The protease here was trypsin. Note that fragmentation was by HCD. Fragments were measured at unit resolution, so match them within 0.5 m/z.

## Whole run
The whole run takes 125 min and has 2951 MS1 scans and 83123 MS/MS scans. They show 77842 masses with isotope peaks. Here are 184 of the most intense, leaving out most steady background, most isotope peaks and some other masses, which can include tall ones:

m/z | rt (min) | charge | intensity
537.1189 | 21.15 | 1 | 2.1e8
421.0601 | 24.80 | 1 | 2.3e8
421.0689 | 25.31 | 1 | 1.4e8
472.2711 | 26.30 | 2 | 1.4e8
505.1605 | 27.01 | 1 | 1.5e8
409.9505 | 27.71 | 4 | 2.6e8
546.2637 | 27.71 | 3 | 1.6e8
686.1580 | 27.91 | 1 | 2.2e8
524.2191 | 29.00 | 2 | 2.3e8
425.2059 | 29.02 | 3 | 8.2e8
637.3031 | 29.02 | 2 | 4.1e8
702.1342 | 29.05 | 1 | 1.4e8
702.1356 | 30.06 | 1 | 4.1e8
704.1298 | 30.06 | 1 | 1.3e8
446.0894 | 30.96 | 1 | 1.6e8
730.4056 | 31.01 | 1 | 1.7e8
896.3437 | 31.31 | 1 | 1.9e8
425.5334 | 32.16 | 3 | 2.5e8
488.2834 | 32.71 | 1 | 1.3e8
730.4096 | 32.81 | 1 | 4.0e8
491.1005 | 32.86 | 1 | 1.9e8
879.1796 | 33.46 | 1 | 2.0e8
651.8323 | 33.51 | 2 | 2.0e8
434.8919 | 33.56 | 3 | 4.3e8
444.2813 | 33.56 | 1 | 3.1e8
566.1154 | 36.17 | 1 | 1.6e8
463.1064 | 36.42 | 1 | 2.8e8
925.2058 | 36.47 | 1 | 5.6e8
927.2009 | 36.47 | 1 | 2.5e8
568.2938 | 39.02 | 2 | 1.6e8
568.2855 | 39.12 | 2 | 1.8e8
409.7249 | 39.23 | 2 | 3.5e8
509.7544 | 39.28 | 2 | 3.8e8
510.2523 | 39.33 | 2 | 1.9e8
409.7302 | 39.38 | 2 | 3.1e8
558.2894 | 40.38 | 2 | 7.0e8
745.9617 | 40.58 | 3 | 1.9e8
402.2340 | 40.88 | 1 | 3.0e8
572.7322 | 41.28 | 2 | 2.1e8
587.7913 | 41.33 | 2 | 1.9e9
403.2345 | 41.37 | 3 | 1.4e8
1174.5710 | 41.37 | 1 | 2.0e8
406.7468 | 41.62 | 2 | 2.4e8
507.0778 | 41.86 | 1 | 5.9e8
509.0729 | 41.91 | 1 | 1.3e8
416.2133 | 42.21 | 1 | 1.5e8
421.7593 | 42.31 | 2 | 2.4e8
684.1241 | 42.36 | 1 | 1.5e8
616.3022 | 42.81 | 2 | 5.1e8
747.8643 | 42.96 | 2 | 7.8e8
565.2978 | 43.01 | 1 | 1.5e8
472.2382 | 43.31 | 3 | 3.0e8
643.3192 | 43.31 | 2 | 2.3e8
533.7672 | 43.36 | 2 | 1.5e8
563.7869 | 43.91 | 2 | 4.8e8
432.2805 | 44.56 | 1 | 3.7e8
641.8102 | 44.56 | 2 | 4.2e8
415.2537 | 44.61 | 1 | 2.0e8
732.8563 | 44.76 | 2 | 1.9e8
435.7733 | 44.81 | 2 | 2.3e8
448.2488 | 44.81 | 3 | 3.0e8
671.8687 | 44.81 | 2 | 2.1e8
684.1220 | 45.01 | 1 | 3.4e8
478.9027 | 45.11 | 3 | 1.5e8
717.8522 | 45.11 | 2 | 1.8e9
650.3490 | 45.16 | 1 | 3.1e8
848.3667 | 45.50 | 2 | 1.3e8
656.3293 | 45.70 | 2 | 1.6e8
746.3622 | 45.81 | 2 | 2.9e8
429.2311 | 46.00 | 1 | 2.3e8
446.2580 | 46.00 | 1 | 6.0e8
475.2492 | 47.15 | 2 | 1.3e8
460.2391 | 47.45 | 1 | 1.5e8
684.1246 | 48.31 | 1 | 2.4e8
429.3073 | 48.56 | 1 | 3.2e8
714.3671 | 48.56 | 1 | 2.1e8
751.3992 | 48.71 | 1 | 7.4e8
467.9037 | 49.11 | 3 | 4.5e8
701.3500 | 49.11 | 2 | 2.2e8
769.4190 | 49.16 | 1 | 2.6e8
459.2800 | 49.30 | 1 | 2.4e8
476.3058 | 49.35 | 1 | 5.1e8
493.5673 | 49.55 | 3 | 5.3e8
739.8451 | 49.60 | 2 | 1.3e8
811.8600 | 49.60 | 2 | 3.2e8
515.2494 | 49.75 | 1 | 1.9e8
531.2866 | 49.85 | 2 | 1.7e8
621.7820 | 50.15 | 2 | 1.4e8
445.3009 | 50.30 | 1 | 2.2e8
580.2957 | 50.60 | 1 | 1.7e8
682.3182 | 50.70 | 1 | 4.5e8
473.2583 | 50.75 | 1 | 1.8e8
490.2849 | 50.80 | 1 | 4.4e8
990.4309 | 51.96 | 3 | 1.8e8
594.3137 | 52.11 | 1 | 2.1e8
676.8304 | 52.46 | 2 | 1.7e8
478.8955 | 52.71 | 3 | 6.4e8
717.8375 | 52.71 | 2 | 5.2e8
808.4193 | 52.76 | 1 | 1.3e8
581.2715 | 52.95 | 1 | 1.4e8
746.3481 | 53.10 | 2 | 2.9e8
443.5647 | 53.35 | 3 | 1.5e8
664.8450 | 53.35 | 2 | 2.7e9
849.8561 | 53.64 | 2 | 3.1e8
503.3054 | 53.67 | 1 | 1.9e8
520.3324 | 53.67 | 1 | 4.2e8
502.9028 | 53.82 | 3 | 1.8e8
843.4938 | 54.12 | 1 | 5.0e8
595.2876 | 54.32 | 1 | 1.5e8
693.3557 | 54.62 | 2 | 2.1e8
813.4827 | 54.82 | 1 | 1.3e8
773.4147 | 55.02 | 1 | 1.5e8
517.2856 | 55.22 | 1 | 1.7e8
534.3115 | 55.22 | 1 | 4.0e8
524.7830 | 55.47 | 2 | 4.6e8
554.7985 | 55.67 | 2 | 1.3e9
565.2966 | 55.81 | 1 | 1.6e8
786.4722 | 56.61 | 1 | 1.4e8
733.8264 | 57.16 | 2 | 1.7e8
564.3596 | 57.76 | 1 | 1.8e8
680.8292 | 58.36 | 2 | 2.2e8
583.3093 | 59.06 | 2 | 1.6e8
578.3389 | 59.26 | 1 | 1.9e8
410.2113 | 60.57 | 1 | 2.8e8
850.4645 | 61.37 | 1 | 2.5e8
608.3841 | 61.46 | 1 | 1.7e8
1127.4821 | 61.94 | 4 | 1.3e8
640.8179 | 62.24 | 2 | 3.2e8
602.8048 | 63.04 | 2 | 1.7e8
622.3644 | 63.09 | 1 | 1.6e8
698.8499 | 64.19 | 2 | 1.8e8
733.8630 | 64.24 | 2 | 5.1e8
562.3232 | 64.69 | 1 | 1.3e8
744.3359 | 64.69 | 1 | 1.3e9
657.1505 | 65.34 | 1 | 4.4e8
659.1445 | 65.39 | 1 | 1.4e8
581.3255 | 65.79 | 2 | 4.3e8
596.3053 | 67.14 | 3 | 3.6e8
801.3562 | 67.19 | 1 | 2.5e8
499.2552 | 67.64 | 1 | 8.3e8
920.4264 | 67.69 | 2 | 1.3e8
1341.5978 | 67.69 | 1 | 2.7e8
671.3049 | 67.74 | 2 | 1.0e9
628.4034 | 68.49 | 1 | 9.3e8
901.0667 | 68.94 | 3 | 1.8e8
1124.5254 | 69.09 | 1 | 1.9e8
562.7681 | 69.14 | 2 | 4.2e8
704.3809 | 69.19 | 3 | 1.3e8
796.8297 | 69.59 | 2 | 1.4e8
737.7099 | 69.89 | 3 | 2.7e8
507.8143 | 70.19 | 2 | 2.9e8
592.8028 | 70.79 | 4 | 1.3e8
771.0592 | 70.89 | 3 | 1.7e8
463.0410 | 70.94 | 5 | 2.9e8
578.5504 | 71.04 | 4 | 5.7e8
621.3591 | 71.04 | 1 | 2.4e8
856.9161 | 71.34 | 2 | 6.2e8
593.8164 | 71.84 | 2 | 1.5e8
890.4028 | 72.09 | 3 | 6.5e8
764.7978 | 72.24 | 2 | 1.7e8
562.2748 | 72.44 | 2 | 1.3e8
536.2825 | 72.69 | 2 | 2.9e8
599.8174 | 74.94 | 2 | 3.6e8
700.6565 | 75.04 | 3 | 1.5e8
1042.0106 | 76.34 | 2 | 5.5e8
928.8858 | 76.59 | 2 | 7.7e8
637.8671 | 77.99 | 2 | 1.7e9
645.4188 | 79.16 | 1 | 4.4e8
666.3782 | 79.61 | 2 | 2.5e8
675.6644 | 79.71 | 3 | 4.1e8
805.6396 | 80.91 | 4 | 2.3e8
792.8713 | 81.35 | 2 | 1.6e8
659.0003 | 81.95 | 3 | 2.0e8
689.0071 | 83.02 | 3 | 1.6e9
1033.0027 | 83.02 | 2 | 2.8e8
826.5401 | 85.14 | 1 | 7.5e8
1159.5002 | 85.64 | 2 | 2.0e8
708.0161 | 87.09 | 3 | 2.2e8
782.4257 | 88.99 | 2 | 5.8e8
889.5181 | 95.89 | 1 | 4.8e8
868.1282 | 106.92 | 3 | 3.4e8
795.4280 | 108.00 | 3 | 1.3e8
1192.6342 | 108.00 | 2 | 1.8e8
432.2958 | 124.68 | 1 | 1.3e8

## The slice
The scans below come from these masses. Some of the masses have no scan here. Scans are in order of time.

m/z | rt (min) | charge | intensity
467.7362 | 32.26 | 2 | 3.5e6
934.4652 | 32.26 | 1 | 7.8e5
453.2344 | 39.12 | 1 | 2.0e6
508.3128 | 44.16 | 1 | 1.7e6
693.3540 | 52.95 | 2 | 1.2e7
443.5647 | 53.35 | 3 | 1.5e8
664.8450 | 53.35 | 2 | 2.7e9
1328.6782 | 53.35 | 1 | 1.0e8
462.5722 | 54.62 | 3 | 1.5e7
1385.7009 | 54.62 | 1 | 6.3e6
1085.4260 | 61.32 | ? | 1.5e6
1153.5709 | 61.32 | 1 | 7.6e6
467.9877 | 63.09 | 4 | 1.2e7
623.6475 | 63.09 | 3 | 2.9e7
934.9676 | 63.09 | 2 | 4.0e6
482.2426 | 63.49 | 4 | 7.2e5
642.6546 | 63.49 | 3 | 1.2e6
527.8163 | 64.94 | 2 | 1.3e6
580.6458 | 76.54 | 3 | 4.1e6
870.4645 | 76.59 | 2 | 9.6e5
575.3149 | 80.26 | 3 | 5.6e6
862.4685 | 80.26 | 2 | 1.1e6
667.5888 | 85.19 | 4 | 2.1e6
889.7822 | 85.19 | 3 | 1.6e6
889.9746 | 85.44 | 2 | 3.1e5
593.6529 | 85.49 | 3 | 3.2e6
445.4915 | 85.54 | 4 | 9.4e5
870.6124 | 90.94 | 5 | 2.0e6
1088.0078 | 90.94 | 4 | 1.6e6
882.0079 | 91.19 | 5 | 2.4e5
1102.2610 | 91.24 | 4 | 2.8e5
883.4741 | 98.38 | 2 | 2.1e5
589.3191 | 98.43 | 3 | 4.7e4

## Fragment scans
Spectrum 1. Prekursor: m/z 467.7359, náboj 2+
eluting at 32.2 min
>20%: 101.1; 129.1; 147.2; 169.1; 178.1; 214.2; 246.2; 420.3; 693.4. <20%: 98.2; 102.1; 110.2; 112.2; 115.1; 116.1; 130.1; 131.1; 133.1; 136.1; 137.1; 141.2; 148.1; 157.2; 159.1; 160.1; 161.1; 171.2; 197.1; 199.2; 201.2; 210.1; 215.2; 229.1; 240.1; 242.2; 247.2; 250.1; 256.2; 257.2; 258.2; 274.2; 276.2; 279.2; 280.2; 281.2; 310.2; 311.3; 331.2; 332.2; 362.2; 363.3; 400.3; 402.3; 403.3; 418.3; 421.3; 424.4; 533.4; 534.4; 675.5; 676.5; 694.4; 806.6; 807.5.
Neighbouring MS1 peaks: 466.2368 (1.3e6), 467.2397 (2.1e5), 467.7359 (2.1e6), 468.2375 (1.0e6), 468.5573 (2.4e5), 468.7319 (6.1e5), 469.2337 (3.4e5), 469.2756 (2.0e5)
Proposed sequence: KIC[Carbamidomethyl]QEEK (confidence 0.90); else QLC[Carbamidomethyl]C[Carbamidomethyl]VVR (confidence 0.05)
The fragments do not clearly separate these candidates.
Peak identities, taking the likeliest candidate: y1+ 147.2, y2+ 276.2, y4+ 533.4, y5+ 693.4, y6+ 806.6, b3+ 402.3, y1-H2O+ 129.1, y5-H2O+ 675.5, y5-NH3+ 676.5, a1+ 101.1, a2+ 214.2, y2-H2O+ or y4-H2O++ 258.2, b3+ 13C 403.3, y4+ 13C 534.4, y5+ 13C 694.4, y6+ 13C 807.5

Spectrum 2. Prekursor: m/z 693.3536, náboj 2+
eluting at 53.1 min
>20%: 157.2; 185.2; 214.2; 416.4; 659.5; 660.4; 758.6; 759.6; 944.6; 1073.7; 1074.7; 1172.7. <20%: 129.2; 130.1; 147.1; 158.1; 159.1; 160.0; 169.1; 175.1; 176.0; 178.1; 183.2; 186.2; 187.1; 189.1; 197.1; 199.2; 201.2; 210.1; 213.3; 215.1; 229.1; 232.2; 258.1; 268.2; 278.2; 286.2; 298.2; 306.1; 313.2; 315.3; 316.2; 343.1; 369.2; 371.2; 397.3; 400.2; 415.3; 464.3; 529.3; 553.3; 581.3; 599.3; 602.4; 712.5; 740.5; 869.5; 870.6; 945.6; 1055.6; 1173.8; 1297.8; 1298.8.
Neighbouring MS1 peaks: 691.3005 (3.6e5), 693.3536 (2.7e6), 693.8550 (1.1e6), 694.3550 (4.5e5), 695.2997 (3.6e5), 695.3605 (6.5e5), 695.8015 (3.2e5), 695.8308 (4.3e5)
Proposed sequence: VNVEE[Carbamidomethyl]VGGEALGR (confidence 0.60); else VNVE[Carbamidomethyl]EVGGEALGR (confidence 0.15); else other (confidence 0.25)
The fragments leave the site open.
Peak identities, taking the likeliest candidate: y1+ 175.1, y2+ 232.2, y4+ 416.4, y6+ 602.4, y7+ 659.5, y8+ 758.6, y9+ 944.6, y10+ 1073.7, y11+ 1172.7, b2+ 214.2, b3+ 313.2, y1-H2O+ 157.2, y8-H2O+ 740.5, y10-H2O+ 1055.6, b2-NH3+ 197.1, y7+ 13C 660.4, y8+ 13C 759.6, y9+ 13C 945.6, y10+ 13C 1074.7, y11+ 13C 1173.8

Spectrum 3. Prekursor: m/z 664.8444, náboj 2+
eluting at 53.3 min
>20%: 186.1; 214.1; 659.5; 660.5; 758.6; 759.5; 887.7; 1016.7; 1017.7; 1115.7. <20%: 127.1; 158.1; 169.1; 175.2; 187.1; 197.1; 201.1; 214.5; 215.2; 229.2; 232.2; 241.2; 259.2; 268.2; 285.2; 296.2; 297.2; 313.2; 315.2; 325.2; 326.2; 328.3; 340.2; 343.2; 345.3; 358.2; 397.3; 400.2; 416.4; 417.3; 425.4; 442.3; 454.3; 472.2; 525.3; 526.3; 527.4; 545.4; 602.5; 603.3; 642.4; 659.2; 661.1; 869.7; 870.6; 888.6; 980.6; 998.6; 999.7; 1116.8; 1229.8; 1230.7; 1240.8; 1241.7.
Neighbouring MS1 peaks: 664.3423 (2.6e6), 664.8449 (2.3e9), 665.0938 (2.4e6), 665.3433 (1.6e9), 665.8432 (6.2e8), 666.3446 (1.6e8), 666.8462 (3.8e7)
Proposed sequence: VNVEEVGGEALGR (confidence 0.99)
Peak identities: y1+ 175.2, y2+ 232.2, y3+ 345.3, y4+ 416.4, y5+ 545.4, y6+ 602.5, y7+ 659.5, y8+ 758.6, y9+ 887.7, y10+ 1016.7, y11+ 1115.7, y12+ 1229.8, b2+ 214.1, b3+ 313.2, b4+ 442.3, y1-NH3+ 158.1, y3-NH3+ 328.3, y9-H2O+ 869.7, y10-H2O+ 998.6, b2-NH3+ 197.1, b3-NH3+ 296.2, b4-NH3+ 425.4, a2+ 186.1, a3+ 285.2, y4+ 13C 417.3, y6+ 13C 603.3, y7+ 13C 660.5, y8+ 13C 759.5, y9+ 13C 888.6, y10+ 13C 1017.7, y11+ 13C 1116.8, y12+ 13C 1230.7

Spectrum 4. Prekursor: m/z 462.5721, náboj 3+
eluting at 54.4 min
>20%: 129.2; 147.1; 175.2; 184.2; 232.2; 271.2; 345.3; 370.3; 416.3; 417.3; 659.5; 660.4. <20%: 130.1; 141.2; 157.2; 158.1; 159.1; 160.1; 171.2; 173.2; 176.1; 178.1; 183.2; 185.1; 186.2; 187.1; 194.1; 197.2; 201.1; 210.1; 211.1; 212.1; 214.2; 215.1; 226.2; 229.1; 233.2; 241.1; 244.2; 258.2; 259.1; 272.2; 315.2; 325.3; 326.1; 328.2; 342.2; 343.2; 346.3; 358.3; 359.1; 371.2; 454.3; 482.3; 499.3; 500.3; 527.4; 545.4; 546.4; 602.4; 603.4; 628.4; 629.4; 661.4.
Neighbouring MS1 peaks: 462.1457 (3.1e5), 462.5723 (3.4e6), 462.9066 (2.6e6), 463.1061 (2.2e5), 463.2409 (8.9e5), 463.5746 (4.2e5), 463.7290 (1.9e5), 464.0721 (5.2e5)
Compared with scan 3, this peptide measures about 57.02 Da heavier. The peaks in common include scan 3's y1+, y2+, y3+, y4+, y5+, y6+ and y7+. Shifted by that mass: scan 3's b2+ to 271.2, b3+ to 370.3, b4+ to 499.3.
Proposed sequence: [Carbamidomethyl]-VNVEEVGGEALGR (confidence 0.85); else other (confidence 0.15)
Peak identities: y1+ 175.2, y2+ 232.2, y3+ 345.3, y3++ 173.2, y4+ 416.3, y5+ 545.4, y6+ 602.4, y7+ 659.5, b1+ 157.2, b2+ 271.2, b3+ 370.3, b4+ 499.3, b5+ 628.4, y1-NH3+ 158.1, y2-H2O+ 214.2, y5-H2O+ 527.4, b4-NH3+ 482.3, a1+ 129.2, b3+ 13C 371.2, y4+ 13C 417.3, y6+ 13C 603.4, b5+ 13C 629.4, y7+ 13C 660.4

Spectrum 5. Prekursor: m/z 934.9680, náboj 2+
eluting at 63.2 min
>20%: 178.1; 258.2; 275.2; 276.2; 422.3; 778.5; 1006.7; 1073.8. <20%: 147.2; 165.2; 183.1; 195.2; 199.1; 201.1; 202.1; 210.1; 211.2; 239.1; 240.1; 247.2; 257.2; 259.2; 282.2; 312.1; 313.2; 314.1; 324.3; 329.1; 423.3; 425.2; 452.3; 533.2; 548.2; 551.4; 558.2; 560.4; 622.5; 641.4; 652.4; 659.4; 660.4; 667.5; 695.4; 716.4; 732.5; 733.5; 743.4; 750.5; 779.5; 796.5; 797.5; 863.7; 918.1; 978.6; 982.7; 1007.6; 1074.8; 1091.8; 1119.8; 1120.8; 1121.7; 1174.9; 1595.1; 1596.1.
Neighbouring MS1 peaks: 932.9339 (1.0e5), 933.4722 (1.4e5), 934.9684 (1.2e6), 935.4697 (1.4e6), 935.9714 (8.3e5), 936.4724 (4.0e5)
Proposed sequence: HHGSEFTPLLQAEFQK (confidence 0.99)
Peak identities: y1+ 147.2, y3+ 422.3, y4+ 551.4, y5+ 622.5, y6+ 750.5, y7+ 863.7, y9+ 1073.8, y10+ 1174.9, b5+ 548.2, b6+ 695.4, b7+ 796.5, b9+ 1006.7, b10+ 1119.8, b10++ 560.4, y6-H2O+ 732.5, y6-NH3+ 733.5, b3-H2O+ 314.1, b7-H2O+ 778.5, a2+ 247.2, a6+ 667.5, a9+ 978.6, a10+ 1091.8, b2-H2O+ or y2-H2O+ 257.2, y2-NH3+ or b2-NH3+ 258.2, b2+ or y2+ 275.2, y14+ or b14+ 1595.1, y3+ 13C 423.3, b7-H2O+ 13C 779.5, b7+ 13C 797.5, b9+ 13C 1007.6, y9+ 13C 1074.8, b10+ 13C 1120.8

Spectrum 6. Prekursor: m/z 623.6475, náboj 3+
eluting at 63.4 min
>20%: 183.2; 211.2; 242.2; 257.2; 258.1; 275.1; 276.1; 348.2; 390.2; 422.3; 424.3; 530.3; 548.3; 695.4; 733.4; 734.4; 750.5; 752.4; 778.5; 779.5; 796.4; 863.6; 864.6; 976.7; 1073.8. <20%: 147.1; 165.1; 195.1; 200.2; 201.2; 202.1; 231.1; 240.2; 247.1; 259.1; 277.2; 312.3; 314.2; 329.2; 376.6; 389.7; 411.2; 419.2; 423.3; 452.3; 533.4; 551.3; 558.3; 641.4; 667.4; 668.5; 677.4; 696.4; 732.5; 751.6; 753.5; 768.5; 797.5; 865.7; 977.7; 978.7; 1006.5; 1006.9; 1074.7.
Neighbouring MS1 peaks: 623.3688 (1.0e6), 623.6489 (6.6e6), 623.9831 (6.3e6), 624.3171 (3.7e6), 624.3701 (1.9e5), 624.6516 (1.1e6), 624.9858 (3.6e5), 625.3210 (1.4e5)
The same neutral mass as scan 5, at another charge and at about the same time. Shared peaks include scan 5's b7+, b9+, y1+, y3+, y4+, y6+, y7+ and y9+.
Proposed sequence: HHGSEFTPLLQAEFQK (confidence 0.99)
Peak identities: y1+ 147.1, y3+ 422.3, y4+ 551.3, y6+ 750.5, y7+ 863.6, y8+ 976.7, y9+ 1073.8, b4+ 419.2, b5+ 548.3, b6+ 695.4, b6++ 348.2, b7+ 796.4, b9+ 1006.5, y4-H2O+ 533.4, y6-H2O+ 732.5, b3-H2O+ 314.2, b5-H2O+ 530.3, b6-H2O+ 677.4, b7-H2O+ 778.5, b2-H2O+ or y2-H2O+ 257.2, y2+ or b2+ 275.1, b6+ 13C 696.4, b7+ 13C 797.5, y7+ 13C 864.6, y8+ 13C 977.7, y9+ 13C 1074.7

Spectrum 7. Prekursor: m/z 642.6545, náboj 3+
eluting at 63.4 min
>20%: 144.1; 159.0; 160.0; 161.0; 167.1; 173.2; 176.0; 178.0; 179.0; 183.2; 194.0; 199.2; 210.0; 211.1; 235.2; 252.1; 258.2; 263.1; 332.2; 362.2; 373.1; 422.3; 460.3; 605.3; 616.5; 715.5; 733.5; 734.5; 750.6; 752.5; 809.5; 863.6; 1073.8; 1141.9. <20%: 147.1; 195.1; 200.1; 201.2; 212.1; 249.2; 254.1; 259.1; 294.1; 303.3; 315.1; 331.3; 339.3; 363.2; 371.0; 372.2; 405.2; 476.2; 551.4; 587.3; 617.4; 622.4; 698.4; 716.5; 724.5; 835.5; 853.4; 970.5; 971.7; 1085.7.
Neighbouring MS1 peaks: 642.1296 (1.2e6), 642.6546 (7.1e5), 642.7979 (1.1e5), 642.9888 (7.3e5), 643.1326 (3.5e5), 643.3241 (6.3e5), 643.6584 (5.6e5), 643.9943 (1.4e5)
Proposed sequence: [Carbamidomethyl]-HHGSEFTPLLQAEFQK (confidence 0.45); else H[Carbamidomethyl]HGSEFTPLLQAEFQK (confidence 0.20); else HH[Carbamidomethyl]GSEFTPLLQAEFQK (confidence 0.05); else other (confidence 0.30)
The fragments leave the site open.
Peak identities, taking the likeliest candidate: y1+ 147.1, y3+ 422.3, y4+ 551.4, y5+ 622.4, y7+ 863.6, y9+ 1073.8, b2+ 332.2, b5+ 605.3, b5++ 303.3, b6+ 752.5, b7+ 853.4, y2-NH3+ 258.2, y6-NH3+ 733.5, b5-H2O+ 587.3, b7-H2O+ 835.5, a1+ 167.1, b4+ or b8++ 476.2

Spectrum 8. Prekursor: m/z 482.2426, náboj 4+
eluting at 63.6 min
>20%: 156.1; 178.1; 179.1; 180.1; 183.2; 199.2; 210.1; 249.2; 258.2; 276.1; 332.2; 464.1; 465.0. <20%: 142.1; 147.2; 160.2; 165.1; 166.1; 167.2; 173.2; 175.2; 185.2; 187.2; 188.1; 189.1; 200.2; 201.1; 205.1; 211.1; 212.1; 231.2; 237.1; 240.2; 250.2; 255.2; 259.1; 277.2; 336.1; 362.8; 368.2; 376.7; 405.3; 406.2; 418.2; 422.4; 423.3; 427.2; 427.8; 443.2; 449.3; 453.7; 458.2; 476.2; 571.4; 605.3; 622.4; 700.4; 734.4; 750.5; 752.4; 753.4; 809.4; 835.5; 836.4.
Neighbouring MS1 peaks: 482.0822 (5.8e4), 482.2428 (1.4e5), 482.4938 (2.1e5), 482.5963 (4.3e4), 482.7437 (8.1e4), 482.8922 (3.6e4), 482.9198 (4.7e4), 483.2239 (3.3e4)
Proposed sequence: unassigned

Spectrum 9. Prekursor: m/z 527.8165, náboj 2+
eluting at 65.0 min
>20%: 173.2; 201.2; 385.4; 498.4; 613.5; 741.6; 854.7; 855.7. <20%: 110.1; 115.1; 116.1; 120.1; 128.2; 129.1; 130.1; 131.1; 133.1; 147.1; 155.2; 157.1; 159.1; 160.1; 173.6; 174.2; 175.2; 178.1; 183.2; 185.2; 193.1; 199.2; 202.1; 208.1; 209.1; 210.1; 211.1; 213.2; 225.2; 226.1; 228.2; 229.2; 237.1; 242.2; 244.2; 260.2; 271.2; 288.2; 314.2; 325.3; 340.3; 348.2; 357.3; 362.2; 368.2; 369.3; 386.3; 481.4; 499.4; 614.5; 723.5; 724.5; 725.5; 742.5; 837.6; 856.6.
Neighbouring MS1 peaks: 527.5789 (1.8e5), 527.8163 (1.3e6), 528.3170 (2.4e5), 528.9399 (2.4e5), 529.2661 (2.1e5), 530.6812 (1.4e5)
Proposed sequence: TVLQDIPIR (confidence 0.99)
Peak identities: y1+ 175.2, y2+ 288.2, y3+ 385.4, y4+ 498.4, y5+ 613.5, y6+ 741.6, y7+ 854.7, b2+ 201.2, b3+ 314.2, y3-NH3+ 368.2, y4-NH3+ 481.4, y6-H2O+ 723.5, y6-NH3+ 724.5, b2-H2O+ 183.2, a2+ 173.2, y3-NH3+ 13C 369.3, y3+ 13C 386.3, y4+ 13C 499.4, y5+ 13C 614.5, y6-NH3+ 13C 725.5, y6+ 13C 742.5, y7+ 13C 855.7

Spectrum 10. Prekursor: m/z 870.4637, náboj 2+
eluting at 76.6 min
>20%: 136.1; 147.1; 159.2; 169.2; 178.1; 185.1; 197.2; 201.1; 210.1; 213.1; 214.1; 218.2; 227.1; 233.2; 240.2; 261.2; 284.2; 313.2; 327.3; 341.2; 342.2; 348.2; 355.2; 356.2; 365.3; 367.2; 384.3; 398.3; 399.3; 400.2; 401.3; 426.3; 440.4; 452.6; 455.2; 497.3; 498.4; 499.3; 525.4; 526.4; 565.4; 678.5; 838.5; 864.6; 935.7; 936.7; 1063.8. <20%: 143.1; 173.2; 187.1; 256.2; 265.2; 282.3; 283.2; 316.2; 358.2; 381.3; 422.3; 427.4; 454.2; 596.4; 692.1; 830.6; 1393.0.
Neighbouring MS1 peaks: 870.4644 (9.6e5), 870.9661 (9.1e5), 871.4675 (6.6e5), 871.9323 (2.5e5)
Proposed sequence: M[Oxidation]LSAEEKASVLSLFAK (confidence 0.99)
Peak identities: y1+ 147.1, y2+ 218.2, y3+ 365.3, y5+ 565.4, y6+ 678.5, y8+ 864.6, y9+ 935.7, y10+ 1063.8, b2+ 261.2, b3+ 348.2, a2+ 233.2, y9+ 13C 936.7

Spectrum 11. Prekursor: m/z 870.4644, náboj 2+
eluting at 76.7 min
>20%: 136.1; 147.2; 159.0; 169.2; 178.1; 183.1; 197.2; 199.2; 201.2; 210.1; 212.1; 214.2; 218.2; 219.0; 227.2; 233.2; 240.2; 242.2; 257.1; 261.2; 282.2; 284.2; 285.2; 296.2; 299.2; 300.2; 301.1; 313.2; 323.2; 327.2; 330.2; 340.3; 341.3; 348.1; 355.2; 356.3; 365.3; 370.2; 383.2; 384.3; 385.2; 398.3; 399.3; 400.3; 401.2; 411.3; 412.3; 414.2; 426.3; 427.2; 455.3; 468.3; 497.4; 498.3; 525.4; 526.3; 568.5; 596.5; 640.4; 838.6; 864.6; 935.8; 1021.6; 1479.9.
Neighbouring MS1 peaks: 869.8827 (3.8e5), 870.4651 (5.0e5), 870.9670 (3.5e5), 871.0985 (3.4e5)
Same precursor as scan 10 and at about the same time. The peaks in common include scan 10's b2+, b3+, y1+, y2+, y3+, y8+ and y9+.
Proposed sequence: M[Oxidation]LSAEEKASVLSLFAK (confidence 0.99)
Peak identities: y1+ 147.2, y2+ 218.2, y3+ 365.3, y8+ 864.6, y9+ 935.8, y9++ 468.3, y14+ 1479.9, b2+ 261.2, b3+ 348.1, b3-H2O+ 330.2, a2+ 233.2

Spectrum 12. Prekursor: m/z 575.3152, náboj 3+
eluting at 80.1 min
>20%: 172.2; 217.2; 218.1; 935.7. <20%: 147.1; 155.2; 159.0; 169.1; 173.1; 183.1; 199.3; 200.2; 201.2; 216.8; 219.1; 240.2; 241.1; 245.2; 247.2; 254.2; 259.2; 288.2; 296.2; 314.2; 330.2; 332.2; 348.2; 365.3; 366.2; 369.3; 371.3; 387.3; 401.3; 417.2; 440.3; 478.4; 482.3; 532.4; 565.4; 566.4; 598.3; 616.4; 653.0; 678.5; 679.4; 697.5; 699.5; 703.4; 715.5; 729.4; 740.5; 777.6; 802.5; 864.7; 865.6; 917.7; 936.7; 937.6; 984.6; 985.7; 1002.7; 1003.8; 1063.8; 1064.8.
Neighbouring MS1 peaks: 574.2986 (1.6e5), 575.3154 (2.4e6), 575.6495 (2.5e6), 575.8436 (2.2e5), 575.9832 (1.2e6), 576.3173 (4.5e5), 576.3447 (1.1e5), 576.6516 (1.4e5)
Relative to scan 10, this peptide measures about 15.99 Da lighter. Shared peaks include scan 10's y1+, y3+, y5+, y6+, y8+, y9+ and y10+. Shifted by that mass: scan 10's b2+ to 245.2, b3+ to 332.2.
Proposed sequence: MLSAEEKASVLSLFAK (confidence 0.99)
Peak identities: y1+ 147.1, y3+ 365.3, y4+ 478.4, y5+ 565.4, y6+ 678.5, y7+ 777.6, y8+ 864.7, y9+ 935.7, y10+ 1063.8, y14++ 740.5, b2+ 245.2, b3+ 332.2, y2-NH3+ 201.2, b3-H2O+ 314.2, a2+ 217.2, y5+ 13C 566.4, y6+ 13C 679.4, y8+ 13C 865.6, y9+ 13C 936.7, y10+ 13C 1064.8

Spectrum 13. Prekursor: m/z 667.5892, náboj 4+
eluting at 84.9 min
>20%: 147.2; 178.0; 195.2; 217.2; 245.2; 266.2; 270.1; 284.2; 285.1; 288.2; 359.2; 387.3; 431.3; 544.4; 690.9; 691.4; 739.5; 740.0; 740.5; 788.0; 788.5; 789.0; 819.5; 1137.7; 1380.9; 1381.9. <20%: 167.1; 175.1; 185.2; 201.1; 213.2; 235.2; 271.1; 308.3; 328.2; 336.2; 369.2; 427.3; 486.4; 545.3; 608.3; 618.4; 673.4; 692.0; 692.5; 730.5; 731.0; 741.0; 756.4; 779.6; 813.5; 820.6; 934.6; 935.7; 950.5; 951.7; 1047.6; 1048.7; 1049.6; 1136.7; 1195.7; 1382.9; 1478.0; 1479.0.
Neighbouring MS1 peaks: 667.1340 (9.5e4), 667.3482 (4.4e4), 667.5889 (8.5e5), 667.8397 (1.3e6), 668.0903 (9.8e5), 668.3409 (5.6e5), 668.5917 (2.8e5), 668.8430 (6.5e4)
Proposed sequence: SSLVVDETYVPPPFSDDKFIFHK (confidence 0.99)
Peak identities: y1+ 147.2, y2+ 284.2, y3+ 431.3, y4+ 544.4, y5+ 691.4, y6+ 819.5, y7+ 934.6, y8+ 1049.6, y9+ 1136.7, y11++ 690.9, y12++ 739.5, y13++ 788.0, b2+ 175.1, b3+ 288.2, b4+ 387.3, b5+ 486.4, y2-H2O+ 266.2, y5-H2O+ 673.4, b3-H2O+ 270.1, b4-H2O+ 369.2, b7+ or y12-H2O++ 730.5

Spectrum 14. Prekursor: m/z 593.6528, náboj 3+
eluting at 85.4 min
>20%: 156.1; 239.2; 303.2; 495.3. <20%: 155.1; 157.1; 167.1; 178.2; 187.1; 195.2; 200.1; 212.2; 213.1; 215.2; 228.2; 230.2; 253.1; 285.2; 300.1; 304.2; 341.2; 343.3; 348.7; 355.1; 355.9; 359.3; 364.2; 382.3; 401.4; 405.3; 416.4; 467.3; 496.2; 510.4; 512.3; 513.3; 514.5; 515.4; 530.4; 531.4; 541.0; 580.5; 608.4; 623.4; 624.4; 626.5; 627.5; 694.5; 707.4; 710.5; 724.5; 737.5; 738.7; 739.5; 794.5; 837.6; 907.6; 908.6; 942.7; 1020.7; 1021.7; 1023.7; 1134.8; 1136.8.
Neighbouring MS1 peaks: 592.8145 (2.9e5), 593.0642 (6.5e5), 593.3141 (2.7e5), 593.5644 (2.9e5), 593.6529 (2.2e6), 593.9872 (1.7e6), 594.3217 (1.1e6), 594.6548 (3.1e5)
Proposed sequence: TKLEDHLEGIINIFH (confidence 0.99)
Peak identities: y1+ 156.1, y2+ 303.2, y3+ 416.4, y4+ 530.4, y8+ 942.7, b2+ 230.2, b3+ 343.3, b6+ 724.5, b7+ 837.6, b9+ 1023.7, b10+ 1136.8, y5-NH3+ 626.5, b2-H2O+ 212.2, b6-NH3+ 707.4, b9++ or y4-H2O+ 512.3

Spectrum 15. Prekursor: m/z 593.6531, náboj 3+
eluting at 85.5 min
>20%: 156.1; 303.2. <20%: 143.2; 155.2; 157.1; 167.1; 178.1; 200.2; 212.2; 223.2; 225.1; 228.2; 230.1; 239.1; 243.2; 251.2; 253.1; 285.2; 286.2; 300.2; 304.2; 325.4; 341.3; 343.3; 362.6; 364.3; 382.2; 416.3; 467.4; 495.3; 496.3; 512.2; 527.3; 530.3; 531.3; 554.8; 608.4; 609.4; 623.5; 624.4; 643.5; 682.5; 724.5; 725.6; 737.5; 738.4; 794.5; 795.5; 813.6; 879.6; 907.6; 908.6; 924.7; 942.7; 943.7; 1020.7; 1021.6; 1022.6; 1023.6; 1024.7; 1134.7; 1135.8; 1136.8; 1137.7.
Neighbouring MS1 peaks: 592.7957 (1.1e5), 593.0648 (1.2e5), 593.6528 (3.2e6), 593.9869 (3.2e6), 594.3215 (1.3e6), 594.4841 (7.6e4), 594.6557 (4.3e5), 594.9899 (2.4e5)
Same precursor as scan 14 and at about the same time. The peaks in common include scan 14's b3+, b6+, b9+, y1+, y2+, y3+, y4+ and y8+.
Proposed sequence: TKLEDHLEGIINIFH (confidence 0.99)
Peak identities: y1+ 156.1, y2+ 303.2, y3+ 416.3, y4+ 530.3, y5+ 643.5, y7+ 813.6, y8+ 942.7, b2+ 230.1, b3+ 343.3, b6+ 724.5, b9+ 1023.6, b12++ 682.5, y2-H2O+ 285.2, b2-H2O+ 212.2, b3-H2O+ 325.4, b9++ or y4-H2O+ 512.2, y4+ 13C 531.3, b6+ 13C 725.6, y8+ 13C 943.7, b9+ 13C 1024.7

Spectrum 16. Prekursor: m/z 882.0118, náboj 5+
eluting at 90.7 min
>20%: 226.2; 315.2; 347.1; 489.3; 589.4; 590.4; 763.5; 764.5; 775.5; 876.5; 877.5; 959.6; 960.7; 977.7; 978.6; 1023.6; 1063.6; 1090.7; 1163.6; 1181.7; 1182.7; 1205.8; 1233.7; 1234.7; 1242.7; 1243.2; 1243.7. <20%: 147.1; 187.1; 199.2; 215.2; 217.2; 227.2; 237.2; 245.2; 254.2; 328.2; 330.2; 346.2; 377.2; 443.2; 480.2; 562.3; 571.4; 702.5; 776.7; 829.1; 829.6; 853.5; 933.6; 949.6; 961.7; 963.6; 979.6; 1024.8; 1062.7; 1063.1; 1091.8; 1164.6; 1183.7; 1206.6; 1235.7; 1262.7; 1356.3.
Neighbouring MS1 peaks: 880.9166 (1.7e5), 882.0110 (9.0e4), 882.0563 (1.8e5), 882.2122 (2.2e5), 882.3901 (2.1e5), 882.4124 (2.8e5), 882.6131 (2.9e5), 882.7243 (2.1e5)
Proposed sequence: RPC[Carbamidomethyl]FSDLTLDETYVPKPFDGESFTFH[Carbamidomethyl]ADIC[Carbamidomethyl]TLPDTEK (confidence 0.30); else other (confidence 0.70)
Peak identities: y1+ 147.1, y3+ 377.2, y5+ 589.4, y6+ 702.5, y8+ 963.6, y11+ 1262.7, y18++ 1063.1, y21++ 1242.7, y21+++ 829.1, b2+ 254.2, b6+ 763.5, b7+ 876.5, b8+ 977.7, b8++ 489.3, b9+ 1090.7, b10+ 1205.8, b21++ 1234.7, y21-H2O++ 1233.7, b8-H2O+ 959.6, a2+ 226.2, a8+ 949.6, y5+ 13C 590.4, b6+ 13C 764.5, b7+ 13C 877.5, b8-H2O+ 13C 960.7, b8+ 13C 978.6, b9+ 13C 1091.8, b10+ 13C 1206.6

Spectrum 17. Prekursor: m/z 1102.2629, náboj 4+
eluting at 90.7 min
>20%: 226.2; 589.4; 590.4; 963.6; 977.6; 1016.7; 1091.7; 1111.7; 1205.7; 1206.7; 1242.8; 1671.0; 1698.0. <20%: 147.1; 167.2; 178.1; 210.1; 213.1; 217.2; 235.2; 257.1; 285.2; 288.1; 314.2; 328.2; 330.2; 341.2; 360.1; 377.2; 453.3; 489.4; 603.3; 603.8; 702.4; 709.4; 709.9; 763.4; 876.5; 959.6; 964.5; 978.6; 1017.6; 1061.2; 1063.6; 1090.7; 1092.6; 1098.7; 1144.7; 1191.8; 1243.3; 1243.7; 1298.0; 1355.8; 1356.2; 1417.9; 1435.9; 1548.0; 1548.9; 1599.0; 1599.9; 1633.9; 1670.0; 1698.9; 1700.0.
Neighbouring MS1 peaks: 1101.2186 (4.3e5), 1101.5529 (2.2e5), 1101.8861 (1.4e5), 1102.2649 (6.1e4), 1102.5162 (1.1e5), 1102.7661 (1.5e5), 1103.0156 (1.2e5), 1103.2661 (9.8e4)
Proposed sequence: RPC[Carbamidomethyl]FSDLTLDETYVPKPFDGESFTFH[Carbamidomethyl]ADIC[Carbamidomethyl]TLPDTEK (confidence 0.20); else RPC[Carbamidomethyl]FSDLTLDETYVPKPFDGE[Carbamidomethyl]SFTFHADIC[Carbamidomethyl]TLPDTEK (confidence 0.05); else other (confidence 0.75)
The fragments leave the site open.
Peak identities, taking the likeliest candidate: y3+ 377.2, y5+ 589.4, y6+ 702.4, y8+ 963.6, y10+ 1191.8, y21++ 1242.8, b6+ 763.4, b7+ 876.5, b8+ 977.6, b8++ 489.4, b9+ 1090.7, b10+ 1205.7, b10++ 603.3, b12+ 1435.9, b14+ 1698.0, b8-H2O+ 959.6, a2+ 226.2, y18+++ or b12-H2O++ 709.4, y5+ 13C 590.4, y8+ 13C 964.5, b8+ 13C 978.6, b14+ 13C 1698.9

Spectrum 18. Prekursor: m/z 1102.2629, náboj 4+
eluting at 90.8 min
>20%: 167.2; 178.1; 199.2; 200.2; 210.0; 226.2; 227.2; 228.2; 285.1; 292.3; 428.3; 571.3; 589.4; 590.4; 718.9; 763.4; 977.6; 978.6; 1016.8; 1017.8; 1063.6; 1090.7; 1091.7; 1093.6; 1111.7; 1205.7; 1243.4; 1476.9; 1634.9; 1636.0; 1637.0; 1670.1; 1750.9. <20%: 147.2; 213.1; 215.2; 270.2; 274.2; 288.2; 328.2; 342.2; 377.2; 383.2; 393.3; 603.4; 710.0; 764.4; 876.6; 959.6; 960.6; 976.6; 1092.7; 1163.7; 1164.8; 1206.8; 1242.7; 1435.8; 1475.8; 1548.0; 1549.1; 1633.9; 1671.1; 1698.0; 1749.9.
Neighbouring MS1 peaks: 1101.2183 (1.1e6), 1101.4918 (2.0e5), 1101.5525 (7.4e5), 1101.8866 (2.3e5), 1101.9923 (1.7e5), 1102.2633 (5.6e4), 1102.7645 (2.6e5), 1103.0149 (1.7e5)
Proposed sequence: unidentified

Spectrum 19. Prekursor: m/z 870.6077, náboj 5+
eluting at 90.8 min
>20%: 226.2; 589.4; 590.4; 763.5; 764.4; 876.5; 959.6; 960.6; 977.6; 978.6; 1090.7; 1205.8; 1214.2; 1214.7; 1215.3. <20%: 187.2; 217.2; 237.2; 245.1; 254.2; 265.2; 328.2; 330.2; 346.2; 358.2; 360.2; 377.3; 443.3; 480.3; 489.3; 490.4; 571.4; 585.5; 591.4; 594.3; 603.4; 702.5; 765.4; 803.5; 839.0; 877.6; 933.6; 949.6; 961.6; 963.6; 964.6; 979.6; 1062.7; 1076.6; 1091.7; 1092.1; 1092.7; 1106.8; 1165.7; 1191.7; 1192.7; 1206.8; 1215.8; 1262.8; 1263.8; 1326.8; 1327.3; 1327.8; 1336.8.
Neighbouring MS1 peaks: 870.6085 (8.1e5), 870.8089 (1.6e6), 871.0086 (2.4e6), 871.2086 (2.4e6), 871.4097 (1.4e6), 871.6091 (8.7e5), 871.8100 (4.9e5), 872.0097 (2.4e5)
Proposed sequence: RPC[Carbamidomethyl]FSDLTLDETYVPKPFDGESFTFHADIC[Carbamidomethyl]TLPDTEK (confidence 0.99)
Peak identities: y3+ 377.3, y5+ 589.4, y6+ 702.5, y7+ 803.5, y8+ 963.6, y9+ 1076.6, y10+ 1191.7, y11+ 1262.8, y20++ 1165.7, y21++ 1214.2, y23++ 1326.8, b2+ 254.2, b6+ 763.5, b7+ 876.5, b8+ 977.6, b9+ 1090.7, b10+ 1205.8, b10++ 603.4, y5-H2O+ 571.4, b8-H2O+ 959.6, a2+ 226.2, a8+ 949.6, a9+ 1062.7, y19++ or b28+++ 1092.1, y5+ 13C 590.4, b6+ 13C 764.4, b7+ 13C 877.6, y8+ 13C 964.6, b8+ 13C 978.6, b9+ 13C 1091.7, y10+ 13C 1192.7, b10+ 13C 1206.8, y11+ 13C 1263.8

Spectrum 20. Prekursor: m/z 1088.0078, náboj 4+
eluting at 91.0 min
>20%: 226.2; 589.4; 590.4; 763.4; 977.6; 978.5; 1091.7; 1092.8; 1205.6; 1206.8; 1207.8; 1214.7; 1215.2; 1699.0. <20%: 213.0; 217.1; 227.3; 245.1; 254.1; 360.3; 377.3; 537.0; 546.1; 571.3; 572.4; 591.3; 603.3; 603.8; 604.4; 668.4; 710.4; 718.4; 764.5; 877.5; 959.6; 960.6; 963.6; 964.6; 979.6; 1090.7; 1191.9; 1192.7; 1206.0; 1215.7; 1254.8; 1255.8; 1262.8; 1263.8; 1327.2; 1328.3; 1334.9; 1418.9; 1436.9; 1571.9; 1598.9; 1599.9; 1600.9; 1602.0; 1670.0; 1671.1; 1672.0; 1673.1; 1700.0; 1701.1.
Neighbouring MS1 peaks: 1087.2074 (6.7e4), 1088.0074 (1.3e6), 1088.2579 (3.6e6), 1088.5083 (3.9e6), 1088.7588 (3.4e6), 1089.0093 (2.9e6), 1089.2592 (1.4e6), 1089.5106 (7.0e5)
The same neutral mass as scan 19, in a different charge state and at about the same time. Shared peaks include scan 19's b8+, b9+, b10+, b10++, y3+, y5+, y8+ and y11+.
Proposed sequence: RPC[Carbamidomethyl]FSDLTLDETYVPKPFDGESFTFHADIC[Carbamidomethyl]TLPDTEK (confidence 0.90)
Peak identities: y3+ 377.3, y5+ 589.4, y8+ 963.6, y11+ 1262.8, y33+++ 1263.8, b2+ 254.1, b6+ 763.4, b8+ 977.6, b9+ 1090.7, b9++ 546.1, b10+ 1205.6, b10++ 603.3, b12++ 718.4, b13+ 1598.9, y3-NH3+ 360.3, y5-H2O+ 571.3, b8-H2O+ 959.6, a2+ 226.2, y5+ 13C 590.4, b6+ 13C 764.5, b13+ 13C 1599.9

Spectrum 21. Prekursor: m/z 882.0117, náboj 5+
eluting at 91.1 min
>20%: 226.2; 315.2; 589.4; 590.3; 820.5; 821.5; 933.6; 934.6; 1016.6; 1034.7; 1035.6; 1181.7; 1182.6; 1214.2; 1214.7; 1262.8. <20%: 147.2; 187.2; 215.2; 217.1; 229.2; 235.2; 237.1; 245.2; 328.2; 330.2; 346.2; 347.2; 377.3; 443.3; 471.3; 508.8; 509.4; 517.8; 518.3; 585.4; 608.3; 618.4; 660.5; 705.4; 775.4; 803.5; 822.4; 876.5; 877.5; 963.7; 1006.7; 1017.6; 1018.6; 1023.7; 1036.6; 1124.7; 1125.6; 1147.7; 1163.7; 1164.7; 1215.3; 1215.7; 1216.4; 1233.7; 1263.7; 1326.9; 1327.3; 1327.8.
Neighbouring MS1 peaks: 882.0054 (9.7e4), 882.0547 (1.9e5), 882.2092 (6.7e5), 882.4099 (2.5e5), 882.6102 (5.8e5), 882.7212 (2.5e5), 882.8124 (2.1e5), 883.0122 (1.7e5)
Proposed sequence: [Carbamidomethyl]-RPC[Carbamidomethyl]FSDLTLDETYVPKPFDGESFTFHADIC[Carbamidomethyl]TLPDTEK (confidence 0.40); else other (confidence 0.60)
Peak identities: y1+ 147.2, y3+ 377.3, y5+ 589.4, y8+ 963.7, y21++ 1214.2, y23++ 1326.9, b3+ 471.3, b4+ 618.4, b5+ 705.4, b6+ 820.5, b7+ 933.6, b8++ 517.8, b9+ 1147.7, b8-H2O+ 1016.6, a3+ 443.3, y7+ or b6-NH3+ 803.5, b8+ or y18++ 1034.7, y11+ or b10+ 1262.8, y5+ 13C 590.3, b6+ 13C 821.5, b7+ 13C 934.6

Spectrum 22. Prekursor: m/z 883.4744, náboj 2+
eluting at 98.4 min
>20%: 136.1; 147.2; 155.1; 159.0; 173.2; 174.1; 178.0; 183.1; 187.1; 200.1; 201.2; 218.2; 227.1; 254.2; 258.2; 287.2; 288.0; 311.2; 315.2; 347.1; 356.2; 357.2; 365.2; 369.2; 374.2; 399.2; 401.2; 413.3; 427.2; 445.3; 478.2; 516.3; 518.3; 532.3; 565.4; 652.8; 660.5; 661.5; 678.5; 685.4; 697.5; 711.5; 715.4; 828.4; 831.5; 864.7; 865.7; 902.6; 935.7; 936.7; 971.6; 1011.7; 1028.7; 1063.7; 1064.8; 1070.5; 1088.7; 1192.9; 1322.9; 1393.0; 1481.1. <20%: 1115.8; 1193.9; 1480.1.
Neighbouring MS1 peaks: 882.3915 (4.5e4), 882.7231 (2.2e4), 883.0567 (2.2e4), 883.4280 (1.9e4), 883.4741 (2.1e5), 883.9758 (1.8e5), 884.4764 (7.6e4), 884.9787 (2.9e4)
Compared with scan 12, the neutral mass is about 42.01 Da heavier. Recurring here: scan 12's y1+, y3+, y4+, y5+, y6+, y8+, y9+ and y10+. Moved by the same mass: scan 12's b2+ to 287.2, b3+ to 374.2.
Proposed sequence: [Acetyl]-MLSAEEKASVLSLFAK (confidence 0.99)
Peak identities: y1+ 147.2, y2+ 218.2, y3+ 365.2, y4+ 478.2, y5+ 565.4, y6+ 678.5, y8+ 864.7, y9+ 935.7, y10+ 1063.7, y11+ 1192.9, y12++ 661.5, y13+ 1393.0, y14+ 1480.1, b1+ 174.1, b2+ 287.2, b3+ 374.2, b4+ 445.3, b7+ 831.5, b8+ 902.6, b10+ 1088.7, y2-H2O+ 200.1, y6-H2O+ 660.5, b3-H2O+ 356.2, b4-H2O+ 427.2, b6-H2O+ 685.4, b10-H2O+ 1070.5, b3-H2O+ 13C 357.2, y8+ 13C 865.7, y9+ 13C 936.7, y10+ 13C 1064.8, y11+ 13C 1193.9, y14+ 13C 1481.1

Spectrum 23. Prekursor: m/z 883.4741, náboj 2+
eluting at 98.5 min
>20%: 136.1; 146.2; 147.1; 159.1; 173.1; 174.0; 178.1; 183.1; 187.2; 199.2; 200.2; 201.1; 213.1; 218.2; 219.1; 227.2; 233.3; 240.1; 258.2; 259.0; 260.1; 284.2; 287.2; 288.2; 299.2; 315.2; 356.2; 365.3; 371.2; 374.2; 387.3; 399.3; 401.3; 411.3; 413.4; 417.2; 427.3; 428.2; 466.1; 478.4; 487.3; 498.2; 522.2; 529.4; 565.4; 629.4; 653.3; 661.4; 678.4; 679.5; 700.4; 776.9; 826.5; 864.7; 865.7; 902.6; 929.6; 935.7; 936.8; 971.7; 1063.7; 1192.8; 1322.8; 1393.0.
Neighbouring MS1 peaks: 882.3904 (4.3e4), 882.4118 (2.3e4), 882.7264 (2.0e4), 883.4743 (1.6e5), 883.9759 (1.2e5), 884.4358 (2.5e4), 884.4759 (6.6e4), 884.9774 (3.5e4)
The same precursor as scan 22 and at about the same time. Shared peaks include scan 22's y4+, y5+, y6+, y8+, y9+, y10+, y11+ and y13+.
Proposed sequence: [Acetyl]-MLSAEEKASVLSLFAK (confidence 0.99)
Peak identities: y1+ 147.1, y2+ 218.2, y3+ 365.3, y4+ 478.4, y5+ 565.4, y6+ 678.4, y8+ 864.7, y9+ 935.7, y10+ 1063.7, y11+ 1192.8, y13+ 1393.0, b1+ 174.0, b2+ 287.2, b3+ 374.2, b8+ 902.6, y2-H2O+ 200.2, b3-H2O+ 356.2, b4-H2O+ 427.3, b9-H2O+ 971.7, a1+ 146.2, a2+ 259.0, b4-H2O+ 13C 428.2, y6+ 13C 679.5, y8+ 13C 865.7, y9+ 13C 936.8

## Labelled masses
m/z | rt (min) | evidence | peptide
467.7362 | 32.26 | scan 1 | KIC[Carbamidomethyl]QEEK
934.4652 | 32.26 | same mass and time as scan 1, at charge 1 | KIC[Carbamidomethyl]QEEK
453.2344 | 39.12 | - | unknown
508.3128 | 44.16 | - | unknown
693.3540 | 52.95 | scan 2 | VNVEE[Carbamidomethyl]VGGEALGR (uncertain)
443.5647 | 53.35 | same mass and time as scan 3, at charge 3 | VNVEEVGGEALGR
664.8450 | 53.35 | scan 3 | VNVEEVGGEALGR
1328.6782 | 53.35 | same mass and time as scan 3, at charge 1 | VNVEEVGGEALGR
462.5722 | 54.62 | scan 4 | [Carbamidomethyl]-VNVEEVGGEALGR
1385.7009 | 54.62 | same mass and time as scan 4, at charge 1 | [Carbamidomethyl]-VNVEEVGGEALGR
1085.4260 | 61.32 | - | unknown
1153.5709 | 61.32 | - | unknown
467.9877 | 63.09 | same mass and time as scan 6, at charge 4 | HHGSEFTPLLQAEFQK
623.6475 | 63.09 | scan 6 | HHGSEFTPLLQAEFQK
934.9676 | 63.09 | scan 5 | HHGSEFTPLLQAEFQK
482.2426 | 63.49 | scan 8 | unknown
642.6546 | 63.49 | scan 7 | [Carbamidomethyl]-HHGSEFTPLLQAEFQK (only a guess)
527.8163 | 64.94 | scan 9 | TVLQDIPIR
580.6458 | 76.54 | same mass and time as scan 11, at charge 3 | M[Oxidation]LSAEEKASVLSLFAK
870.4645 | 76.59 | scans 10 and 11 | M[Oxidation]LSAEEKASVLSLFAK
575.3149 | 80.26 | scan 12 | MLSAEEKASVLSLFAK
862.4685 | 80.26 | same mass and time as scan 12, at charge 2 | MLSAEEKASVLSLFAK
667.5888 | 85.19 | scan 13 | SSLVVDETYVPPPFSDDKFIFHK
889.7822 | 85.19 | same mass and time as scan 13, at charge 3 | SSLVVDETYVPPPFSDDKFIFHK
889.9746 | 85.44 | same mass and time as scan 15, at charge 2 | TKLEDHLEGIINIFH
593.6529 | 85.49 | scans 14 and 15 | TKLEDHLEGIINIFH
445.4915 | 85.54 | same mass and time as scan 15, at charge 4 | TKLEDHLEGIINIFH
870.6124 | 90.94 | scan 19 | RPC[Carbamidomethyl]FSDLTLDETYVPKPFDGESFTFHADIC[Carbamidomethyl]TLPDTEK
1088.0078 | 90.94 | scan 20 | RPC[Carbamidomethyl]FSDLTLDETYVPKPFDGESFTFHADIC[Carbamidomethyl]TLPDTEK
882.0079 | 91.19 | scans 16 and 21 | [Carbamidomethyl]-RPC[Carbamidomethyl]FSDLTLDETYVPKPFDGESFTFHADIC[Carbamidomethyl]TLPDTEK (only a guess)
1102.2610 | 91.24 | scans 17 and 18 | RPC[Carbamidomethyl]FSDLTLDETYVPKPFDGESFTFH[Carbamidomethyl]ADIC[Carbamidomethyl]TLPDTEK (only a guess)
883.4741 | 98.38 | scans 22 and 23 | [Acetyl]-MLSAEEKASVLSLFAK
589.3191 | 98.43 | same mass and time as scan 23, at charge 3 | [Acetyl]-MLSAEEKASVLSLFAK